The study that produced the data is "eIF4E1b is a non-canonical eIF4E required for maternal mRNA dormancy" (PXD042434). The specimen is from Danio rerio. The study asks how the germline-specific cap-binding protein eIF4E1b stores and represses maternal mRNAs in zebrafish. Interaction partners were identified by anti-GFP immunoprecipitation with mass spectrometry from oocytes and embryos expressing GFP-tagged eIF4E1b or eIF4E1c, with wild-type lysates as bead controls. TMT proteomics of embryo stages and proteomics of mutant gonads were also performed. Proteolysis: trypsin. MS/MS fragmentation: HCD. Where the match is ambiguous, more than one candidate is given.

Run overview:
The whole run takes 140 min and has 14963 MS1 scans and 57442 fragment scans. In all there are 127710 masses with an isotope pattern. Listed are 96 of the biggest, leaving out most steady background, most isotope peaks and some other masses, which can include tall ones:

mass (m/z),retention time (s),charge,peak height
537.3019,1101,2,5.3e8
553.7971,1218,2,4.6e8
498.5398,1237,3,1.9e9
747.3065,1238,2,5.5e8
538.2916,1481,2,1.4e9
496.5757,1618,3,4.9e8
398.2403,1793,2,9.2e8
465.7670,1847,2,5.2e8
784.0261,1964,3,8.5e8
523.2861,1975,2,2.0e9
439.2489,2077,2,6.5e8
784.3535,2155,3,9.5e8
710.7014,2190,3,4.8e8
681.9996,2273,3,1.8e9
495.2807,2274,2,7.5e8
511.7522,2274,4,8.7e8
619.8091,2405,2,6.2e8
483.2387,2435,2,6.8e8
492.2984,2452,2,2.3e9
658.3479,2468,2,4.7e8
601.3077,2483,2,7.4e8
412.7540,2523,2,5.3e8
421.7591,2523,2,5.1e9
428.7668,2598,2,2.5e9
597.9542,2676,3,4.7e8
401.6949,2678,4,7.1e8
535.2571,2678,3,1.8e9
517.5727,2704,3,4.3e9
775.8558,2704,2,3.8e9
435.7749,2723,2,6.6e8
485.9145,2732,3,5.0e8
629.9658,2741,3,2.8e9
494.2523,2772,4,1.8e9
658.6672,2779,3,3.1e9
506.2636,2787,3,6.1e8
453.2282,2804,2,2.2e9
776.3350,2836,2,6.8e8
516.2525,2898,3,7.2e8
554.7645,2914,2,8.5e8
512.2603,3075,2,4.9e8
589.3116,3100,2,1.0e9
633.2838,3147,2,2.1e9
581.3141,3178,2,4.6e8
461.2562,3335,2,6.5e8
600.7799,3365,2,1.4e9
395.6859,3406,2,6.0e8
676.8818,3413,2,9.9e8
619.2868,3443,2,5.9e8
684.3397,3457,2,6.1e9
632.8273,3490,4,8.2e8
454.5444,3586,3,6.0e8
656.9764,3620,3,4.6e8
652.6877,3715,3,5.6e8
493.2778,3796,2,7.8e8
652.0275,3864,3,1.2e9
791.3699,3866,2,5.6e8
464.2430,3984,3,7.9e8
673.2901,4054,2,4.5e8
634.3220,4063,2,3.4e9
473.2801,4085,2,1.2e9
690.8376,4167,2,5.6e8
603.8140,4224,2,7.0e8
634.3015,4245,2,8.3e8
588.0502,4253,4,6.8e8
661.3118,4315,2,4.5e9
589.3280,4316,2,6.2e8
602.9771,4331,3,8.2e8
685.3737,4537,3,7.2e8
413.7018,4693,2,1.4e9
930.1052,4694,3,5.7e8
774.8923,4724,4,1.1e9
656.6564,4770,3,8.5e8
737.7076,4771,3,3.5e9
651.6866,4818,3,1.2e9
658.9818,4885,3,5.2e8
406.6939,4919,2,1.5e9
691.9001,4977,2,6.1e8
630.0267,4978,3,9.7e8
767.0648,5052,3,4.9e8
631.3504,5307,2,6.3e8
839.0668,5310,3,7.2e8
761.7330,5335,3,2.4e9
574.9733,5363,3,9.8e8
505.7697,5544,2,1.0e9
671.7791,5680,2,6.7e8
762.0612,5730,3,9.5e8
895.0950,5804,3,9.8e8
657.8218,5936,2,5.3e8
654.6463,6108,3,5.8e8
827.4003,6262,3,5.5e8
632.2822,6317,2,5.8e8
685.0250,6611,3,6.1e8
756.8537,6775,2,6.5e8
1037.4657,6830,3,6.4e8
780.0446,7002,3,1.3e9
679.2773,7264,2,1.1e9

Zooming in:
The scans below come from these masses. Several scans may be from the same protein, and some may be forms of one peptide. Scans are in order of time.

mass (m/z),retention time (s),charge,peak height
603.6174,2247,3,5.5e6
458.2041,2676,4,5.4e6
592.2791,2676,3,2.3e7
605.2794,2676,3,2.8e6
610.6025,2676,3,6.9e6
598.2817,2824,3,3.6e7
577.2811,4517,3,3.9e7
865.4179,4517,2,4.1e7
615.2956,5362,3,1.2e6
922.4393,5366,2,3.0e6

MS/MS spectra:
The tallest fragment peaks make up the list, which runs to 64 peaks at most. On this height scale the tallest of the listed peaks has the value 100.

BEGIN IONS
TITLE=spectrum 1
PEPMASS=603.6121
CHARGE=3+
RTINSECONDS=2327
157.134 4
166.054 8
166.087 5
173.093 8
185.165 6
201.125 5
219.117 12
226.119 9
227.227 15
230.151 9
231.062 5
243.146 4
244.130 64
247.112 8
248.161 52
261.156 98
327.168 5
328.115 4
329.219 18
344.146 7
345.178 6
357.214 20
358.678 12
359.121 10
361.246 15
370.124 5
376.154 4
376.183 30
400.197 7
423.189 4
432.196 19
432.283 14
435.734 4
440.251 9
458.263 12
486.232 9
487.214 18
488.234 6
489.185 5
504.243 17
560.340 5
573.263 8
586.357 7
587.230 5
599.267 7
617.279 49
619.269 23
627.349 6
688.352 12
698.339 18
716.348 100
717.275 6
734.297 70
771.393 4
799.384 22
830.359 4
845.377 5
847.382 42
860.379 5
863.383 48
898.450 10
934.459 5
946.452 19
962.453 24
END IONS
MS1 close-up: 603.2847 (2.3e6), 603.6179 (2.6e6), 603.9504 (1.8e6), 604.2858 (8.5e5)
Fragment ions: 716.35 b6+; 261.16 y2+; 734.30 y6+; 244.13 y2-NH3+; 617.28 b5+; 863.38 b7+; 847.38 y7+; 376.18 y3+; 962.45 b8+; 619.27 y5+; 799.38 b7-CH4SO+; 946.45 y8+; 432.20 b7++; 487.21 y4-NH3+; 698.34 b6-H2O+; 504.24 y4+; 219.12 int VM[Oxidation]-CO; 688.35 a6+; 358.68 b6++; 359.12 int DDQ; 898.45 b8-CH4SO+; 486.23 y4-H2O+; 230.15 b2+; 247.11 int VM[Oxidation]; 599.27 b5-H2O+; 344.15 int LDD; 488.23 b4+; 717.28 y6-NH3+; 231.06 int DD; 934.46 a8+; 489.19 int TEEE; 845.38 b7-H2O+; 376.15 int EVM[Oxidation]; 423.19 b7-H2O++; 243.15 y2-H2O+; 830.36 y7-NH3+
Match: KTEEEVM[Oxidation]VLDDQN[Deamidated]NK [very high, 98%]
Protein: Myosin-9 isoform X1 (myh9b, A0AC58J082)

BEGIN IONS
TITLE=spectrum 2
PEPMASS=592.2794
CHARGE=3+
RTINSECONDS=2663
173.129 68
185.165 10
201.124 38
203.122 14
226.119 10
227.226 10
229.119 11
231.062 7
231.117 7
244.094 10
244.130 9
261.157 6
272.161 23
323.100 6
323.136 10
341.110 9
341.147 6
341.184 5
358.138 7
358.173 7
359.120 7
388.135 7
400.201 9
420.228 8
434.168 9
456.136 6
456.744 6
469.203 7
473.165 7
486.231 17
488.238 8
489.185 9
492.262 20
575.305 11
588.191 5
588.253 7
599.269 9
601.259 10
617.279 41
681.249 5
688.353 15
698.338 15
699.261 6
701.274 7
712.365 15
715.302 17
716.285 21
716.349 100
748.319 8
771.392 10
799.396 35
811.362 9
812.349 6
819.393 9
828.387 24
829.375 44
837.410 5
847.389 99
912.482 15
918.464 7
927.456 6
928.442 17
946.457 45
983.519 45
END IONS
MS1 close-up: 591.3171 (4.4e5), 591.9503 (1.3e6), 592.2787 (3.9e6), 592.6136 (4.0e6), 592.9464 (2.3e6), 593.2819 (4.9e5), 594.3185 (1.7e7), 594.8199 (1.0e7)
Against scan 1, this peptide measures about 34.00 Da lighter. Shared peaks include scan 1's b4+, b5+, b6+ and y2+.
Fragment ions: 716.35 b6+; 847.39 b7+; 946.46 b8+; 829.38 y7+; 617.28 b5+; 201.12 int EV-CO; 716.29 y6+; 928.44 y8+; 486.23 y4+; 688.35 a6+; 698.34 b6-H2O+; 203.12 int VM-CO; 229.12 int EV; 244.09 int DQ; 601.26 y5+; 811.36 y7-H2O+; 341.11 int DQN[Ammonia-loss]; 599.27 b5-H2O+; 489.19 int TEEE; 819.39 a7+; 244.13 y2-NH3+; 488.24 b4+; 918.46 a8+; 231.12 int VM; 358.17 y3+; 359.12 int DDQ; 469.20 y4-NH3+; 388.14 int EEE; 231.06 int DD; 261.16 y2+; 341.15 y3-NH3+; 699.26 y6-NH3+; 456.14 int DDQN[Ammonia-loss]; 812.35 y7-NH3+; 341.18 b3-H2O+
Match: KTEEEVMVLDDQN[Ammonia-loss]NK [low, 55%]; KTEEEVMVLDDQNN[Ammonia-loss]K [very low, 15%]
Same sequence; the site is what is uncertain.
Protein: Myosin-9 isoform X1 (myh9b, A0AC58J082), if the peptide is right

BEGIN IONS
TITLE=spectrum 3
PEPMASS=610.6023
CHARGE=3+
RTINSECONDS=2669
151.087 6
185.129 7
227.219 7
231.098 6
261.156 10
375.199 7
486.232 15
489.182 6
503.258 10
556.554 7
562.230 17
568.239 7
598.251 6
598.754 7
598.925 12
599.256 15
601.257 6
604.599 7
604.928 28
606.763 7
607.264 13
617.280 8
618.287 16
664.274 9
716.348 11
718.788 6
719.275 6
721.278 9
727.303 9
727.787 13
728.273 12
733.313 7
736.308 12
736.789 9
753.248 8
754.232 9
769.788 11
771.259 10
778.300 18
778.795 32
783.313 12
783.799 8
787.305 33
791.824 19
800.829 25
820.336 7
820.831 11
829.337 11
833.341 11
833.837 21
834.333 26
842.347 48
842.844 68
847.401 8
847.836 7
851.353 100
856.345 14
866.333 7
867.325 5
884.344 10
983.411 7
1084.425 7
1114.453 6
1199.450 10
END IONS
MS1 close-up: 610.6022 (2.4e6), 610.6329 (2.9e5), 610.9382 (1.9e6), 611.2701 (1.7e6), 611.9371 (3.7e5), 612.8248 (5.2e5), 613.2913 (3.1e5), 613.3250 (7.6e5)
Relative to scan 1, this peptide measures about 20.97 Da heavier. Recurring here: scan 1's b5+, b6+ and y2+.
Fragment ions: 851.35 y14++; 842.84 y14-NH3++; 842.35 b14++; 604.93 parent-NH3+++; 834.33 b14-NH3++ isotope; 800.83 y13++; 833.84 b14-NH3++; 791.82 y13-H2O++; 618.29 y5+; 486.23 y4-NH3+; 607.26 y10++; 736.31 y12++; 833.34 b14-H2O++; 716.35 b6+; 771.26 y6+; 503.26 y4+; 261.16 y2+; 884.34 y7+; 727.30 y12-H2O++; 664.27 b11++; 754.23 y6-NH3+; 617.28 b5+; 753.25 y6-H2O+; 866.33 y7-H2O+; 606.76 b10++; 983.41 y8+; 375.20 y3+; 598.75 y10-NH3++; 604.60 parent-H2O+++; 1114.45 y9+; 601.26 y5-NH3+; 489.18 int TEEE; 231.10 int TE; 598.25 b10-NH3++; 867.33 y7-NH3+
Match: KTEEEVMVLDDQNNK, carrying a calcium ion in place of two protons (+37.947 Da) at an undetermined site [high, 90%]
Protein: Myosin-9 isoform X1 (myh9b, A0AC58J082)

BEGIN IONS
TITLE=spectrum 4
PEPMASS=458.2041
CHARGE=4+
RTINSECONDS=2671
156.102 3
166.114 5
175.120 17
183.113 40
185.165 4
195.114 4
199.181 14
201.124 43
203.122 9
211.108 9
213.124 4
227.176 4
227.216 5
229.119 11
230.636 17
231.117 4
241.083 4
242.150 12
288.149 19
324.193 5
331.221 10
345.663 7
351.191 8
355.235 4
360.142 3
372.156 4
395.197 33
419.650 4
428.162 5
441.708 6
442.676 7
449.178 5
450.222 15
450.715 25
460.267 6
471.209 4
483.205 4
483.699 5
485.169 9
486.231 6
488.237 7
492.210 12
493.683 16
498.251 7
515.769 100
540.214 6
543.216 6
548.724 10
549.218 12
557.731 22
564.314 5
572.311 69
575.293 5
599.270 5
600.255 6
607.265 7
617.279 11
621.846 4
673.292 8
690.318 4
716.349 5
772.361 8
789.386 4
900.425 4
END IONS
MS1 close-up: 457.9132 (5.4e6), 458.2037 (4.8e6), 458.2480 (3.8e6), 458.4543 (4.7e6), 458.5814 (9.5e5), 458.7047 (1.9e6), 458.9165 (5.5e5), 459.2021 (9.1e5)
Fragment ions: 557.73 y9++; 492.21 y8++; 549.22 y9-NH3++; 617.28 b5+; 548.72 y9-H2O++; 607.27 y10++; 488.24 b4+; 442.68 y7++; 486.23 y4-NH3+; 600.26 b5-NH3+; 599.27 b5-H2O+; 716.35 b6+; 483.70 y8-NH3++; 213.12 b2-NH3+; 483.21 y8-H2O++; 471.21 b4-NH3+
Match: KTEEEVMVLDDQNNK and a calcium ion in place of two protons (+37.947 Da), position not fixed by the fragments [low, 40%]
Protein: Myosin-9 isoform X1 (myh9b, A0AC58J082), if the peptide is right

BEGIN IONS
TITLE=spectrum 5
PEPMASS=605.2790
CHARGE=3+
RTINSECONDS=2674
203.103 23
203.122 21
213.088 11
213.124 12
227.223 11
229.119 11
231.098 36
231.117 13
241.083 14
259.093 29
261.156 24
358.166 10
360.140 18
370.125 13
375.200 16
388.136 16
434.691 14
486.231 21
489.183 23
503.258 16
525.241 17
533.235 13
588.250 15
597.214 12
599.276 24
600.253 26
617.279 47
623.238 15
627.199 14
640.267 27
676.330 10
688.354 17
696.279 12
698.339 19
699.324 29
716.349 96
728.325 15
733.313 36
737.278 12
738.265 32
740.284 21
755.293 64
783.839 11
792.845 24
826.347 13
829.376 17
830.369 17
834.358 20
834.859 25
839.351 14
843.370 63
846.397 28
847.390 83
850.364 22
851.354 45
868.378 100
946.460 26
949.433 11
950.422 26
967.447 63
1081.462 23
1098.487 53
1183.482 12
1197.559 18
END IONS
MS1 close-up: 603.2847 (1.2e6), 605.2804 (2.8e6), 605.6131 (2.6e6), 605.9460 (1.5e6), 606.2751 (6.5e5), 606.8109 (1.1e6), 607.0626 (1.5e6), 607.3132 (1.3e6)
Against scan 3, the neutral mass is about 15.97 Da lighter. Recurring here: that scan's b5+, b6+, y2+, y3+ and y4+. Shifted by that mass, divided by the ion's charge: that scan's b14++ to 834.36, y6+ to 755.29, y7+ to 868.38, y8+ to 967.45, y9+ to 1098.49.
Fragment ions: 868.38 y7+; 716.35 b6+; 847.39 b7+; 755.29 y6+; 843.37 y14++; 967.45 y8+; 1098.49 y9+; 617.28 b5+; 851.35 y7-NH3+; 231.10 int TE; 738.27 y6-NH3+; 699.32 b6-NH3+; 259.09 int EE; 640.27 y5+; 600.25 b5-NH3+; 946.46 b8+; 950.42 y8-NH3+; 834.86 y14-NH3++; 599.28 y10++; 792.85 y13++; 261.16 y2+; 489.18 int TEEE; 1081.46 y9-NH3+; 203.10 int TE-CO; 850.36 y7-H2O+; 486.23 y4-NH3+; 203.12 int VM-CO; 834.36 b14++; 698.34 b6-H2O+; 1197.56 y10+; 360.14 int TEE; 829.38 b7-H2O+; 688.35 a6+; 830.37 b7-NH3+; 503.26 y4+; 375.20 y3+; 388.14 int EEE; 623.24 y5-NH3+; 728.33 y12++; 241.08 int EE-H2O; 434.69 y7++; 231.12 int VM; 370.13 int EEE-H2O; 737.28 y6-H2O+; 213.12 b2-NH3+; 229.12 int EV; 213.09 int TE-H2O; 783.84 y13-H2O++; 949.43 y8-H2O+
Match: KTEEEVMVLDDQNNK, carrying a sodium ion in place of a proton (+21.982 Da) at an undetermined site [high, 90%]
Protein: Myosin-9 isoform X1 (myh9b, A0AC58J082)

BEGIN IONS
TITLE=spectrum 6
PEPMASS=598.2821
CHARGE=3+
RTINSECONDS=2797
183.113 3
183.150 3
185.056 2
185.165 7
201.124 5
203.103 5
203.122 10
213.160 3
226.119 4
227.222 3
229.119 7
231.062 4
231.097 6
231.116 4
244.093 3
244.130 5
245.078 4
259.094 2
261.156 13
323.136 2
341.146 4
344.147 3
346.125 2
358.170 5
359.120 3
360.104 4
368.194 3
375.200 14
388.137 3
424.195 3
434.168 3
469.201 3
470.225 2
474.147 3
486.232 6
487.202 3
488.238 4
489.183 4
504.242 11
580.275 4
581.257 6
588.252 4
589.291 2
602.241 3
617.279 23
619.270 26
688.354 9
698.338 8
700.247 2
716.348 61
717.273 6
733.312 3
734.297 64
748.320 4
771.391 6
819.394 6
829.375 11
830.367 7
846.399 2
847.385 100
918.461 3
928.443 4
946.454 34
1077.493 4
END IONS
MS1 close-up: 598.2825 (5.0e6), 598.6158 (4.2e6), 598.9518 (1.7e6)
Compared with scan 1, this peptide measures about 15.99 Da lighter. Shared peaks include that scan's b4+, b5+, b6+, y2+, y4+, y5+ and y6+. Shifted by that mass, divided by the ion's charge: that scan's b7+ to 847.39, b7++ to 424.20, b8+ to 946.45.
Fragment ions: 847.39 b7+; 734.30 y6+; 716.35 b6+; 946.45 b8+; 619.27 y5+; 617.28 b5+; 375.20 y3+; 261.16 y2+; 504.24 y4+; 829.38 b7-H2O+; 203.12 int VM-CO; 688.35 a6+; 698.34 b6-H2O+; 185.17 int VL-CO; 229.12 int EV; 830.37 b7-NH3+; 231.10 int TE; 819.39 a7+; 717.27 y6-NH3+; 486.23 y4-H2O+; 203.10 int TE-CO; 358.17 y3-NH3+; 201.12 int EV-CO; 244.13 y2-NH3+; 488.24 b4+; 231.12 int VM; 928.44 b8-H2O+; 489.18 int TEEE; 231.06 int DD; 580.28 y10-NH3++; 245.08 int DQ[Deamidated]; 1077.49 y9+; 360.10 int DDQ[Deamidated]; 388.14 int EEE; 474.15 int DDQ[Deamidated]N; 213.16 int VL; 487.20 int EEEV; 344.15 int LDD; 918.46 a8+; 359.12 int DQ[Deamidated]N; 244.09 int Q[Deamidated]N; 424.20 b7++; 602.24 y5-NH3+; 259.09 int EE; 470.23 b4-H2O+
Match: KTEEEVMVLDDQ[Deamidated]NNK [high, 95%]; KTEEEVMVLDDQN[Deamidated]NK [very low, 5%]
Same sequence; the site is what is uncertain.
Protein: Myosin-9 isoform X1 (myh9b, A0AC58J082)

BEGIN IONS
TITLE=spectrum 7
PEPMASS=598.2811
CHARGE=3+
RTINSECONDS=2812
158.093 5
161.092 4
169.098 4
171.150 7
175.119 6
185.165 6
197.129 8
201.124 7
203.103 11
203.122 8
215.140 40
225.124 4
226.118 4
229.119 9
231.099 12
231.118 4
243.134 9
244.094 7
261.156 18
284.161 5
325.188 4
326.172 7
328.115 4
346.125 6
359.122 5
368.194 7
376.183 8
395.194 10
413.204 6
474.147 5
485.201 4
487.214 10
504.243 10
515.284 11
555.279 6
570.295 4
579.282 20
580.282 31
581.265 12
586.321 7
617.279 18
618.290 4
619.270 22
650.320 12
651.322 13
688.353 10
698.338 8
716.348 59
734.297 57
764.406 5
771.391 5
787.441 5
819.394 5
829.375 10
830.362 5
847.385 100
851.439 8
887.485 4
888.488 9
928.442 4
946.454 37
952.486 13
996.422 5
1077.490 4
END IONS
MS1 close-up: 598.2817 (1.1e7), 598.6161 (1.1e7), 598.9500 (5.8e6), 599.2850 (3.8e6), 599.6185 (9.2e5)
The same precursor as scan 6 and at about the same time. A modification may sit on another residue here, which would move the fragments between the two sites. Shared peaks include scan 6's b6+, b7+, b8+, y2+, y4+, y5+, y6+ and y9+.
Fragment ions: 847.39 b7+; 716.35 b6+; 734.30 y6+; 946.45 b8+; 619.27 y5+; 617.28 b5+; 261.16 y2+; 231.10 int TE; 203.10 int TE-CO; 829.38 b7-H2O+; 688.35 a6+; 504.24 y4+; 487.21 y4-NH3+; 229.12 int EV; 698.34 b6-H2O+; 376.18 y3+; 203.12 int VM-CO; 244.09 int DQ; 201.12 int EV-CO; 359.12 int DDQ; 830.36 b7-NH3+; 819.39 a7+; 474.15 int DDQN[Deamidated]; 928.44 b8-H2O+; 231.12 int VM; 1077.49 y9+
Match: KTEEEVMVLDDQN[Deamidated]NK [high, 95%]
Protein: Myosin-9 isoform X1 (myh9b, A0AC58J082)

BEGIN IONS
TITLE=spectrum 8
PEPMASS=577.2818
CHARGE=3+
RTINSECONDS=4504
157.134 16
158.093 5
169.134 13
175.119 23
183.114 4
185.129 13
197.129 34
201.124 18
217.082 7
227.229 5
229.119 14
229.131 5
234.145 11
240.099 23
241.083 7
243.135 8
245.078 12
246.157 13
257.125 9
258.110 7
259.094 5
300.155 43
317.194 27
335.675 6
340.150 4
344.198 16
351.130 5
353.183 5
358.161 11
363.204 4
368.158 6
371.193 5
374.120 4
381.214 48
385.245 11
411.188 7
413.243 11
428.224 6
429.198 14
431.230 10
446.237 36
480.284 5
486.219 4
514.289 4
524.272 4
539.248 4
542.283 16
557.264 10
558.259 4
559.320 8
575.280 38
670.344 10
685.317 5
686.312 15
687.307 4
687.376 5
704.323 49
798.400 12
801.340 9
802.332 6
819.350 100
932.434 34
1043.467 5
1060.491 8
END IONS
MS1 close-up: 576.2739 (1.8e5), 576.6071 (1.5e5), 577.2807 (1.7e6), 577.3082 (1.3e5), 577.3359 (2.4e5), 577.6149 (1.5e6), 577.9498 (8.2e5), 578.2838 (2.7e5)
Fragment ions: 819.35 y7+; 704.32 y6+; 300.16 b3+; 575.28 y5+; 446.24 y4+; 932.43 y8+; 317.19 y3+; 240.10 int EQ-H2O; 175.12 y1+; 201.12 int DL-CO; 542.28 b5+; 157.13 a2+; 686.31 y6-H2O+; 229.12 int DL; 429.20 int ADLE; 246.16 y2+; 185.13 b2+; 798.40 b7+; 245.08 int DE; 413.24 b4+; 385.25 a4+; 358.16 int DLE; 557.26 y5-H2O+; 670.34 b6+; 801.34 y7-H2O+; 257.13 int QQ; 243.14 int LE; 1060.49 y9+; 241.08 int EE-H2O; 258.11 int EQ; 217.08 int DE-CO; 428.22 y4-H2O+; 158.09 y1-NH3+; 1043.47 y9-NH3+; 371.19 int LEQ; 353.18 int LEQ-H2O; 259.09 int EE; 229.13 y2-NH3+; 340.15 int DLE-H2O; 558.26 y5-NH3+; 524.27 b5-H2O+; 486.22 int DLEQ; 514.29 a5+; 374.12 int DEE
Match: IADLEQQLDEEEAAR [very high, 99%]
Protein: Myosin-9 isoform X1 (myh9b, A0AC58J082)

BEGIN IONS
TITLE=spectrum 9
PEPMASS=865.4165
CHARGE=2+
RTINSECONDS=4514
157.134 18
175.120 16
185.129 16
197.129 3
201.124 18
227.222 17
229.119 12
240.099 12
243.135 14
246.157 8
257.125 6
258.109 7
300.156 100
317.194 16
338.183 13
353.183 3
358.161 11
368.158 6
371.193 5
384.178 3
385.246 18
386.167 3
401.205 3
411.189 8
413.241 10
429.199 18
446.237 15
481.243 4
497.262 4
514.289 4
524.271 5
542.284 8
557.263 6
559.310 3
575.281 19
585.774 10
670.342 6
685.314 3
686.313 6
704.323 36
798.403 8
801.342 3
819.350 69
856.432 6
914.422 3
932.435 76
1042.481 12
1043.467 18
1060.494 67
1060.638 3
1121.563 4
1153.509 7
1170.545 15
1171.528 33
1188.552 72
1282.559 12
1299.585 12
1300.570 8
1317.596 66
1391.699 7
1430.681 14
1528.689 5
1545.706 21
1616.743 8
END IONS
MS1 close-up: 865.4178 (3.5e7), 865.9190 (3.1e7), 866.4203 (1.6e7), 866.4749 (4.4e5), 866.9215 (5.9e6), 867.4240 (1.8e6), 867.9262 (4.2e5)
The same neutral mass as scan 8, in a different charge state and at about the same time. Recurring here: scan 8's y2+, y3+, y4+, y5+, y6+, y7+, y8+ and y9+.
Fragment ions: 300.16 b3+; 932.44 y8+; 1188.55 y10+; 819.35 y7+; 1060.49 y9+; 1317.60 y11+; 704.32 y6+; 1171.53 y10-NH3+; 1545.71 y13+; 575.28 y5+; 157.13 a2+; 385.25 a4+; 1043.47 y9-NH3+; 429.20 int ADLE; 201.12 int DL-CO; 317.19 y3+; 175.12 y1+; 185.13 b2+; 1170.55 y10-H2O+; 446.24 y4+; 1430.68 y12+; 243.14 int LE; 229.12 int DL; 1299.59 y11-H2O+; 1042.48 y9-H2O+; 240.10 int EQ-H2O; 358.16 int DLE; 585.77 y10-H2O++; 413.24 b4+; 542.28 b5+; 246.16 y2+; 1616.74 y14+; 1300.57 y11-NH3+; 798.40 b7+; 258.11 int EQ; 368.16 int EQQ-H2O; 670.34 b6+; 686.31 y6-H2O+; 257.13 int QQ; 524.27 b5-H2O+; 371.19 int LEQ; 1528.69 y13-NH3+; 514.29 a5+; 914.42 y8-H2O+; 801.34 y7-H2O+; 353.18 int LEQ-H2O; 386.17 int EQQ
Match: IADLEQQLDEEEAAR [very high, 99%]
Protein: Myosin-9 isoform X1 (myh9b, A0AC58J082)

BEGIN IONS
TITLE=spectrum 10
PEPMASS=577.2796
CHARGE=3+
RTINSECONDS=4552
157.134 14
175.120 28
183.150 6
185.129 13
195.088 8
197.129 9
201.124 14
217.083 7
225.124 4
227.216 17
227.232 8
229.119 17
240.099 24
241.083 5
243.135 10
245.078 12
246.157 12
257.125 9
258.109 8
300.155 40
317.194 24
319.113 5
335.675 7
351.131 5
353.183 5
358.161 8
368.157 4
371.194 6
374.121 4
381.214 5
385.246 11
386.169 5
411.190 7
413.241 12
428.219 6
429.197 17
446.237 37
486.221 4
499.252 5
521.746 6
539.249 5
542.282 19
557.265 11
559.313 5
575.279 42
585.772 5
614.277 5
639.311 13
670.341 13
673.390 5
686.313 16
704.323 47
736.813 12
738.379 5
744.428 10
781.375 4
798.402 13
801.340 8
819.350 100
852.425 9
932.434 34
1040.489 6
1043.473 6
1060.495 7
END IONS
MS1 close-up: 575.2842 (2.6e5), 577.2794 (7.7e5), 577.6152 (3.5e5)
The same neutral mass as scan 9, at another charge. Recurring here: that scan's y2+, y3+, y4+, y5+, y6+, y7+, y8+ and y9+.
Fragment ions: 819.35 y7+; 704.32 y6+; 575.28 y5+; 300.16 b3+; 446.24 y4+; 932.43 y8+; 175.12 y1+; 317.19 y3+; 240.10 int EQ-H2O; 542.28 b5+; 229.12 int DL; 429.20 int ADLE; 686.31 y6-H2O+; 157.13 a2+; 201.12 int DL-CO; 798.40 b7+; 670.34 b6+; 185.13 b2+; 413.24 b4+; 246.16 y2+; 245.08 int DE; 557.27 y5-H2O+; 385.25 a4+; 243.14 int LE; 257.13 int QQ; 258.11 int EQ; 358.16 int DLE; 801.34 y7-H2O+; 217.08 int DE-CO; 1060.50 y9+; 371.19 int LEQ; 521.75 y9-H2O++; 1043.47 y9-NH3+; 585.77 y10-H2O++; 386.17 int EQQ; 353.18 int LEQ-H2O; 499.25 int LEQQ; 781.38 b7-NH3+; 374.12 int DEE; 368.16 int EQQ-H2O; 486.22 int DLEQ; 225.12 int LE-H2O
Match: IADLEQQLDEEEAAR [very high, 99%]
Protein: Myosin-9 isoform X1 (myh9b, A0AC58J082)

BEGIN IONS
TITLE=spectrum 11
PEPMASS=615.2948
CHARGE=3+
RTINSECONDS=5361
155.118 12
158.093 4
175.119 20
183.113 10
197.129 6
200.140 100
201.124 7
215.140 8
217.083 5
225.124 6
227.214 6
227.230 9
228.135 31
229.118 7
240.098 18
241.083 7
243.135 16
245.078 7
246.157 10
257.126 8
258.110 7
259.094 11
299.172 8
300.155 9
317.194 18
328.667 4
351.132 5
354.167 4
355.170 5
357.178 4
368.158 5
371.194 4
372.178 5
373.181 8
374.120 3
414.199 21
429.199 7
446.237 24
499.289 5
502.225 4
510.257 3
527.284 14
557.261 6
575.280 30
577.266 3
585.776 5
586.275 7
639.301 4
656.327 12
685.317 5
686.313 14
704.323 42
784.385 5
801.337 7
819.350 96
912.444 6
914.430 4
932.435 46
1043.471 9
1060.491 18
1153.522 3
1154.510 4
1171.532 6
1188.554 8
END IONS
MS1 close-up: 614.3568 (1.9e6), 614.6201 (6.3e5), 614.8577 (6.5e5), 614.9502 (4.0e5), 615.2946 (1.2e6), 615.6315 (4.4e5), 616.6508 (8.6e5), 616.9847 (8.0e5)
Compared with scan 8, this peptide measures about 114.04 Da heavier. Recurring here: that scan's y2+, y3+, y4+, y5+, y6+, y7+, y8+ and y9+. Shifted by that mass: scan 8's b2+ to 299.17 (b3+ here), b3+ to 414.20 (b4+ here), b4+ to 527.28 (b5+ here), b5+ to 656.33 (b6+ here), b6+ to 784.39 (b7+ here).
Fragment ions: 200.14 a2+; 819.35 y7+; 932.44 y8+; 704.32 y6+; 228.14 b2+; 575.28 y5+; 446.24 y4+; 414.20 b4+; 175.12 y1+; 317.19 y3+; 240.10 int EQ-H2O; 1060.49 y9+; 243.14 int LE; 686.31 y6-H2O+; 527.28 b5+; 656.33 b6+; 259.09 int EE; 246.16 y2+; 1043.47 y9-NH3+; 300.16 int IAD; 215.14 int LE-CO; 257.13 int QQ; 1188.55 y10+; 299.17 b3+; 245.08 int DE; 201.12 int DL-CO; 229.12 int DL; 429.20 int ADLE; 586.28 y10-H2O++ isotope; 258.11 int EQ; 801.34 y7-H2O+; 241.08 int EE-H2O; 1171.53 y10-NH3+; 225.12 int LE-H2O; 912.44 b8+; 499.29 a5+; 784.39 b7+; 585.78 y10-H2O++; 217.08 int DE-CO; 158.09 y1-NH3+; 371.19 int LEQ; 357.18 int QLD; 914.43 y8-H2O+; 639.30 b6-NH3+; 510.26 b5-NH3+; 374.12 int DEE
Match: NIADLEQQLDEEEAAR [very high, 99%]
Protein: Myosin-9 isoform X1 (myh9b, A0AC58J082)

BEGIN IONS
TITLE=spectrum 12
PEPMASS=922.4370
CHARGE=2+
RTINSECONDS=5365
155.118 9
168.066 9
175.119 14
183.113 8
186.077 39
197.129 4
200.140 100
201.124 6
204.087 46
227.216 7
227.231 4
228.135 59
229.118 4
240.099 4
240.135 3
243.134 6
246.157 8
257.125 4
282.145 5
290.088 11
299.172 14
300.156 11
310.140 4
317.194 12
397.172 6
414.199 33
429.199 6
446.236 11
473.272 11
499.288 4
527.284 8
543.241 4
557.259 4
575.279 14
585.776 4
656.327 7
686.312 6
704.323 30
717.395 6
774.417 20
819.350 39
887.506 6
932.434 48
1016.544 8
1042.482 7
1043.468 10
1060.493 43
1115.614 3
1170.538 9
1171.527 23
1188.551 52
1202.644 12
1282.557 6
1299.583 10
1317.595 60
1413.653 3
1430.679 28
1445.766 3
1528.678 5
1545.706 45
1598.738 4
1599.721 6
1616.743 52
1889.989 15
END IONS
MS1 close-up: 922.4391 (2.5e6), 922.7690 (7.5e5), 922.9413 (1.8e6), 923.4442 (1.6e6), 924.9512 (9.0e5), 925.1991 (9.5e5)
Same neutral mass as scan 11, at another charge and at about the same time. The peaks in common include that scan's y3+, y4+, y5+, y6+, y7+, y8+, y9+ and y10+.
Fragment ions: 200.14 a2+; 1317.60 y11+; 228.14 b2+; 1616.74 y14+; 1188.55 y10+; 932.43 y8+; 1545.71 y13+; 1060.49 y9+; 819.35 y7+; 414.20 b4+; 704.32 y6+; 1430.68 y12+; 1171.53 y10-NH3+; 575.28 y5+; 175.12 y1+; 299.17 b3+; 317.19 y3+; 446.24 y4+; 300.16 int IAD; 1299.58 y11-H2O+; 1043.47 y9-NH3+; 1170.54 y10-H2O+; 527.28 b5+; 246.16 y2+; 656.33 b6+; 1042.48 y9-H2O+; 429.20 int ADLE; 686.31 y6-H2O+; 397.17 b4-NH3+; 243.13 int LE; 201.12 int DL-CO; 1599.72 y14-NH3+; 1528.68 y13-NH3+; 282.15 b3-NH3+; 499.29 a5+; 585.78 y10-H2O++; 229.12 int DL; 257.13 int QQ; 1413.65 y12-NH3+
Match: NIADLEQQLDEEEAAR [very high, 99%]
Protein: Myosin-9 isoform X1 (myh9b, A0AC58J082)

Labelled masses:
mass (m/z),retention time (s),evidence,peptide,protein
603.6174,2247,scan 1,KTEEEVM[Oxidation]VLDDQN[Deamidated]NK,myh9b
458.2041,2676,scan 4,KTEEEVMVLDDQNNK with a calcium ion in place of two protons (+37.947 Da); the site is not settled (only a guess),"myh9b, if the peptide is right"
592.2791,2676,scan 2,KTEEEVMVLDDQN[Ammonia-loss]NK (uncertain),"myh9b, if the peptide is right"
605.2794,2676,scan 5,KTEEEVMVLDDQNNK with a sodium ion in place of a proton (+21.982 Da) (unlocalised),myh9b
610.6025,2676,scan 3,KTEEEVMVLDDQNNK with a calcium ion in place of two protons (+37.947 Da); the site is not settled,myh9b
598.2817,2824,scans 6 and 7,KTEEEVMVLDDQN[Deamidated]NK,myh9b
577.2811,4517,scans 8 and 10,IADLEQQLDEEEAAR,myh9b
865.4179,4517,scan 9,IADLEQQLDEEEAAR,myh9b
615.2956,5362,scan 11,NIADLEQQLDEEEAAR,myh9b
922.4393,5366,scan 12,NIADLEQQLDEEEAAR,myh9b

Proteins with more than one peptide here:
- Scans 1, 3, 5, 6, 7, 8, 9, 10, 11 and 12: 3 peptides of Myosin-9 isoform X1 (myh9b, A0AC58J082). These scans cover residues 947-962 and 978-992 of its 1960 residues. Scans 2 and 4 may belong here too.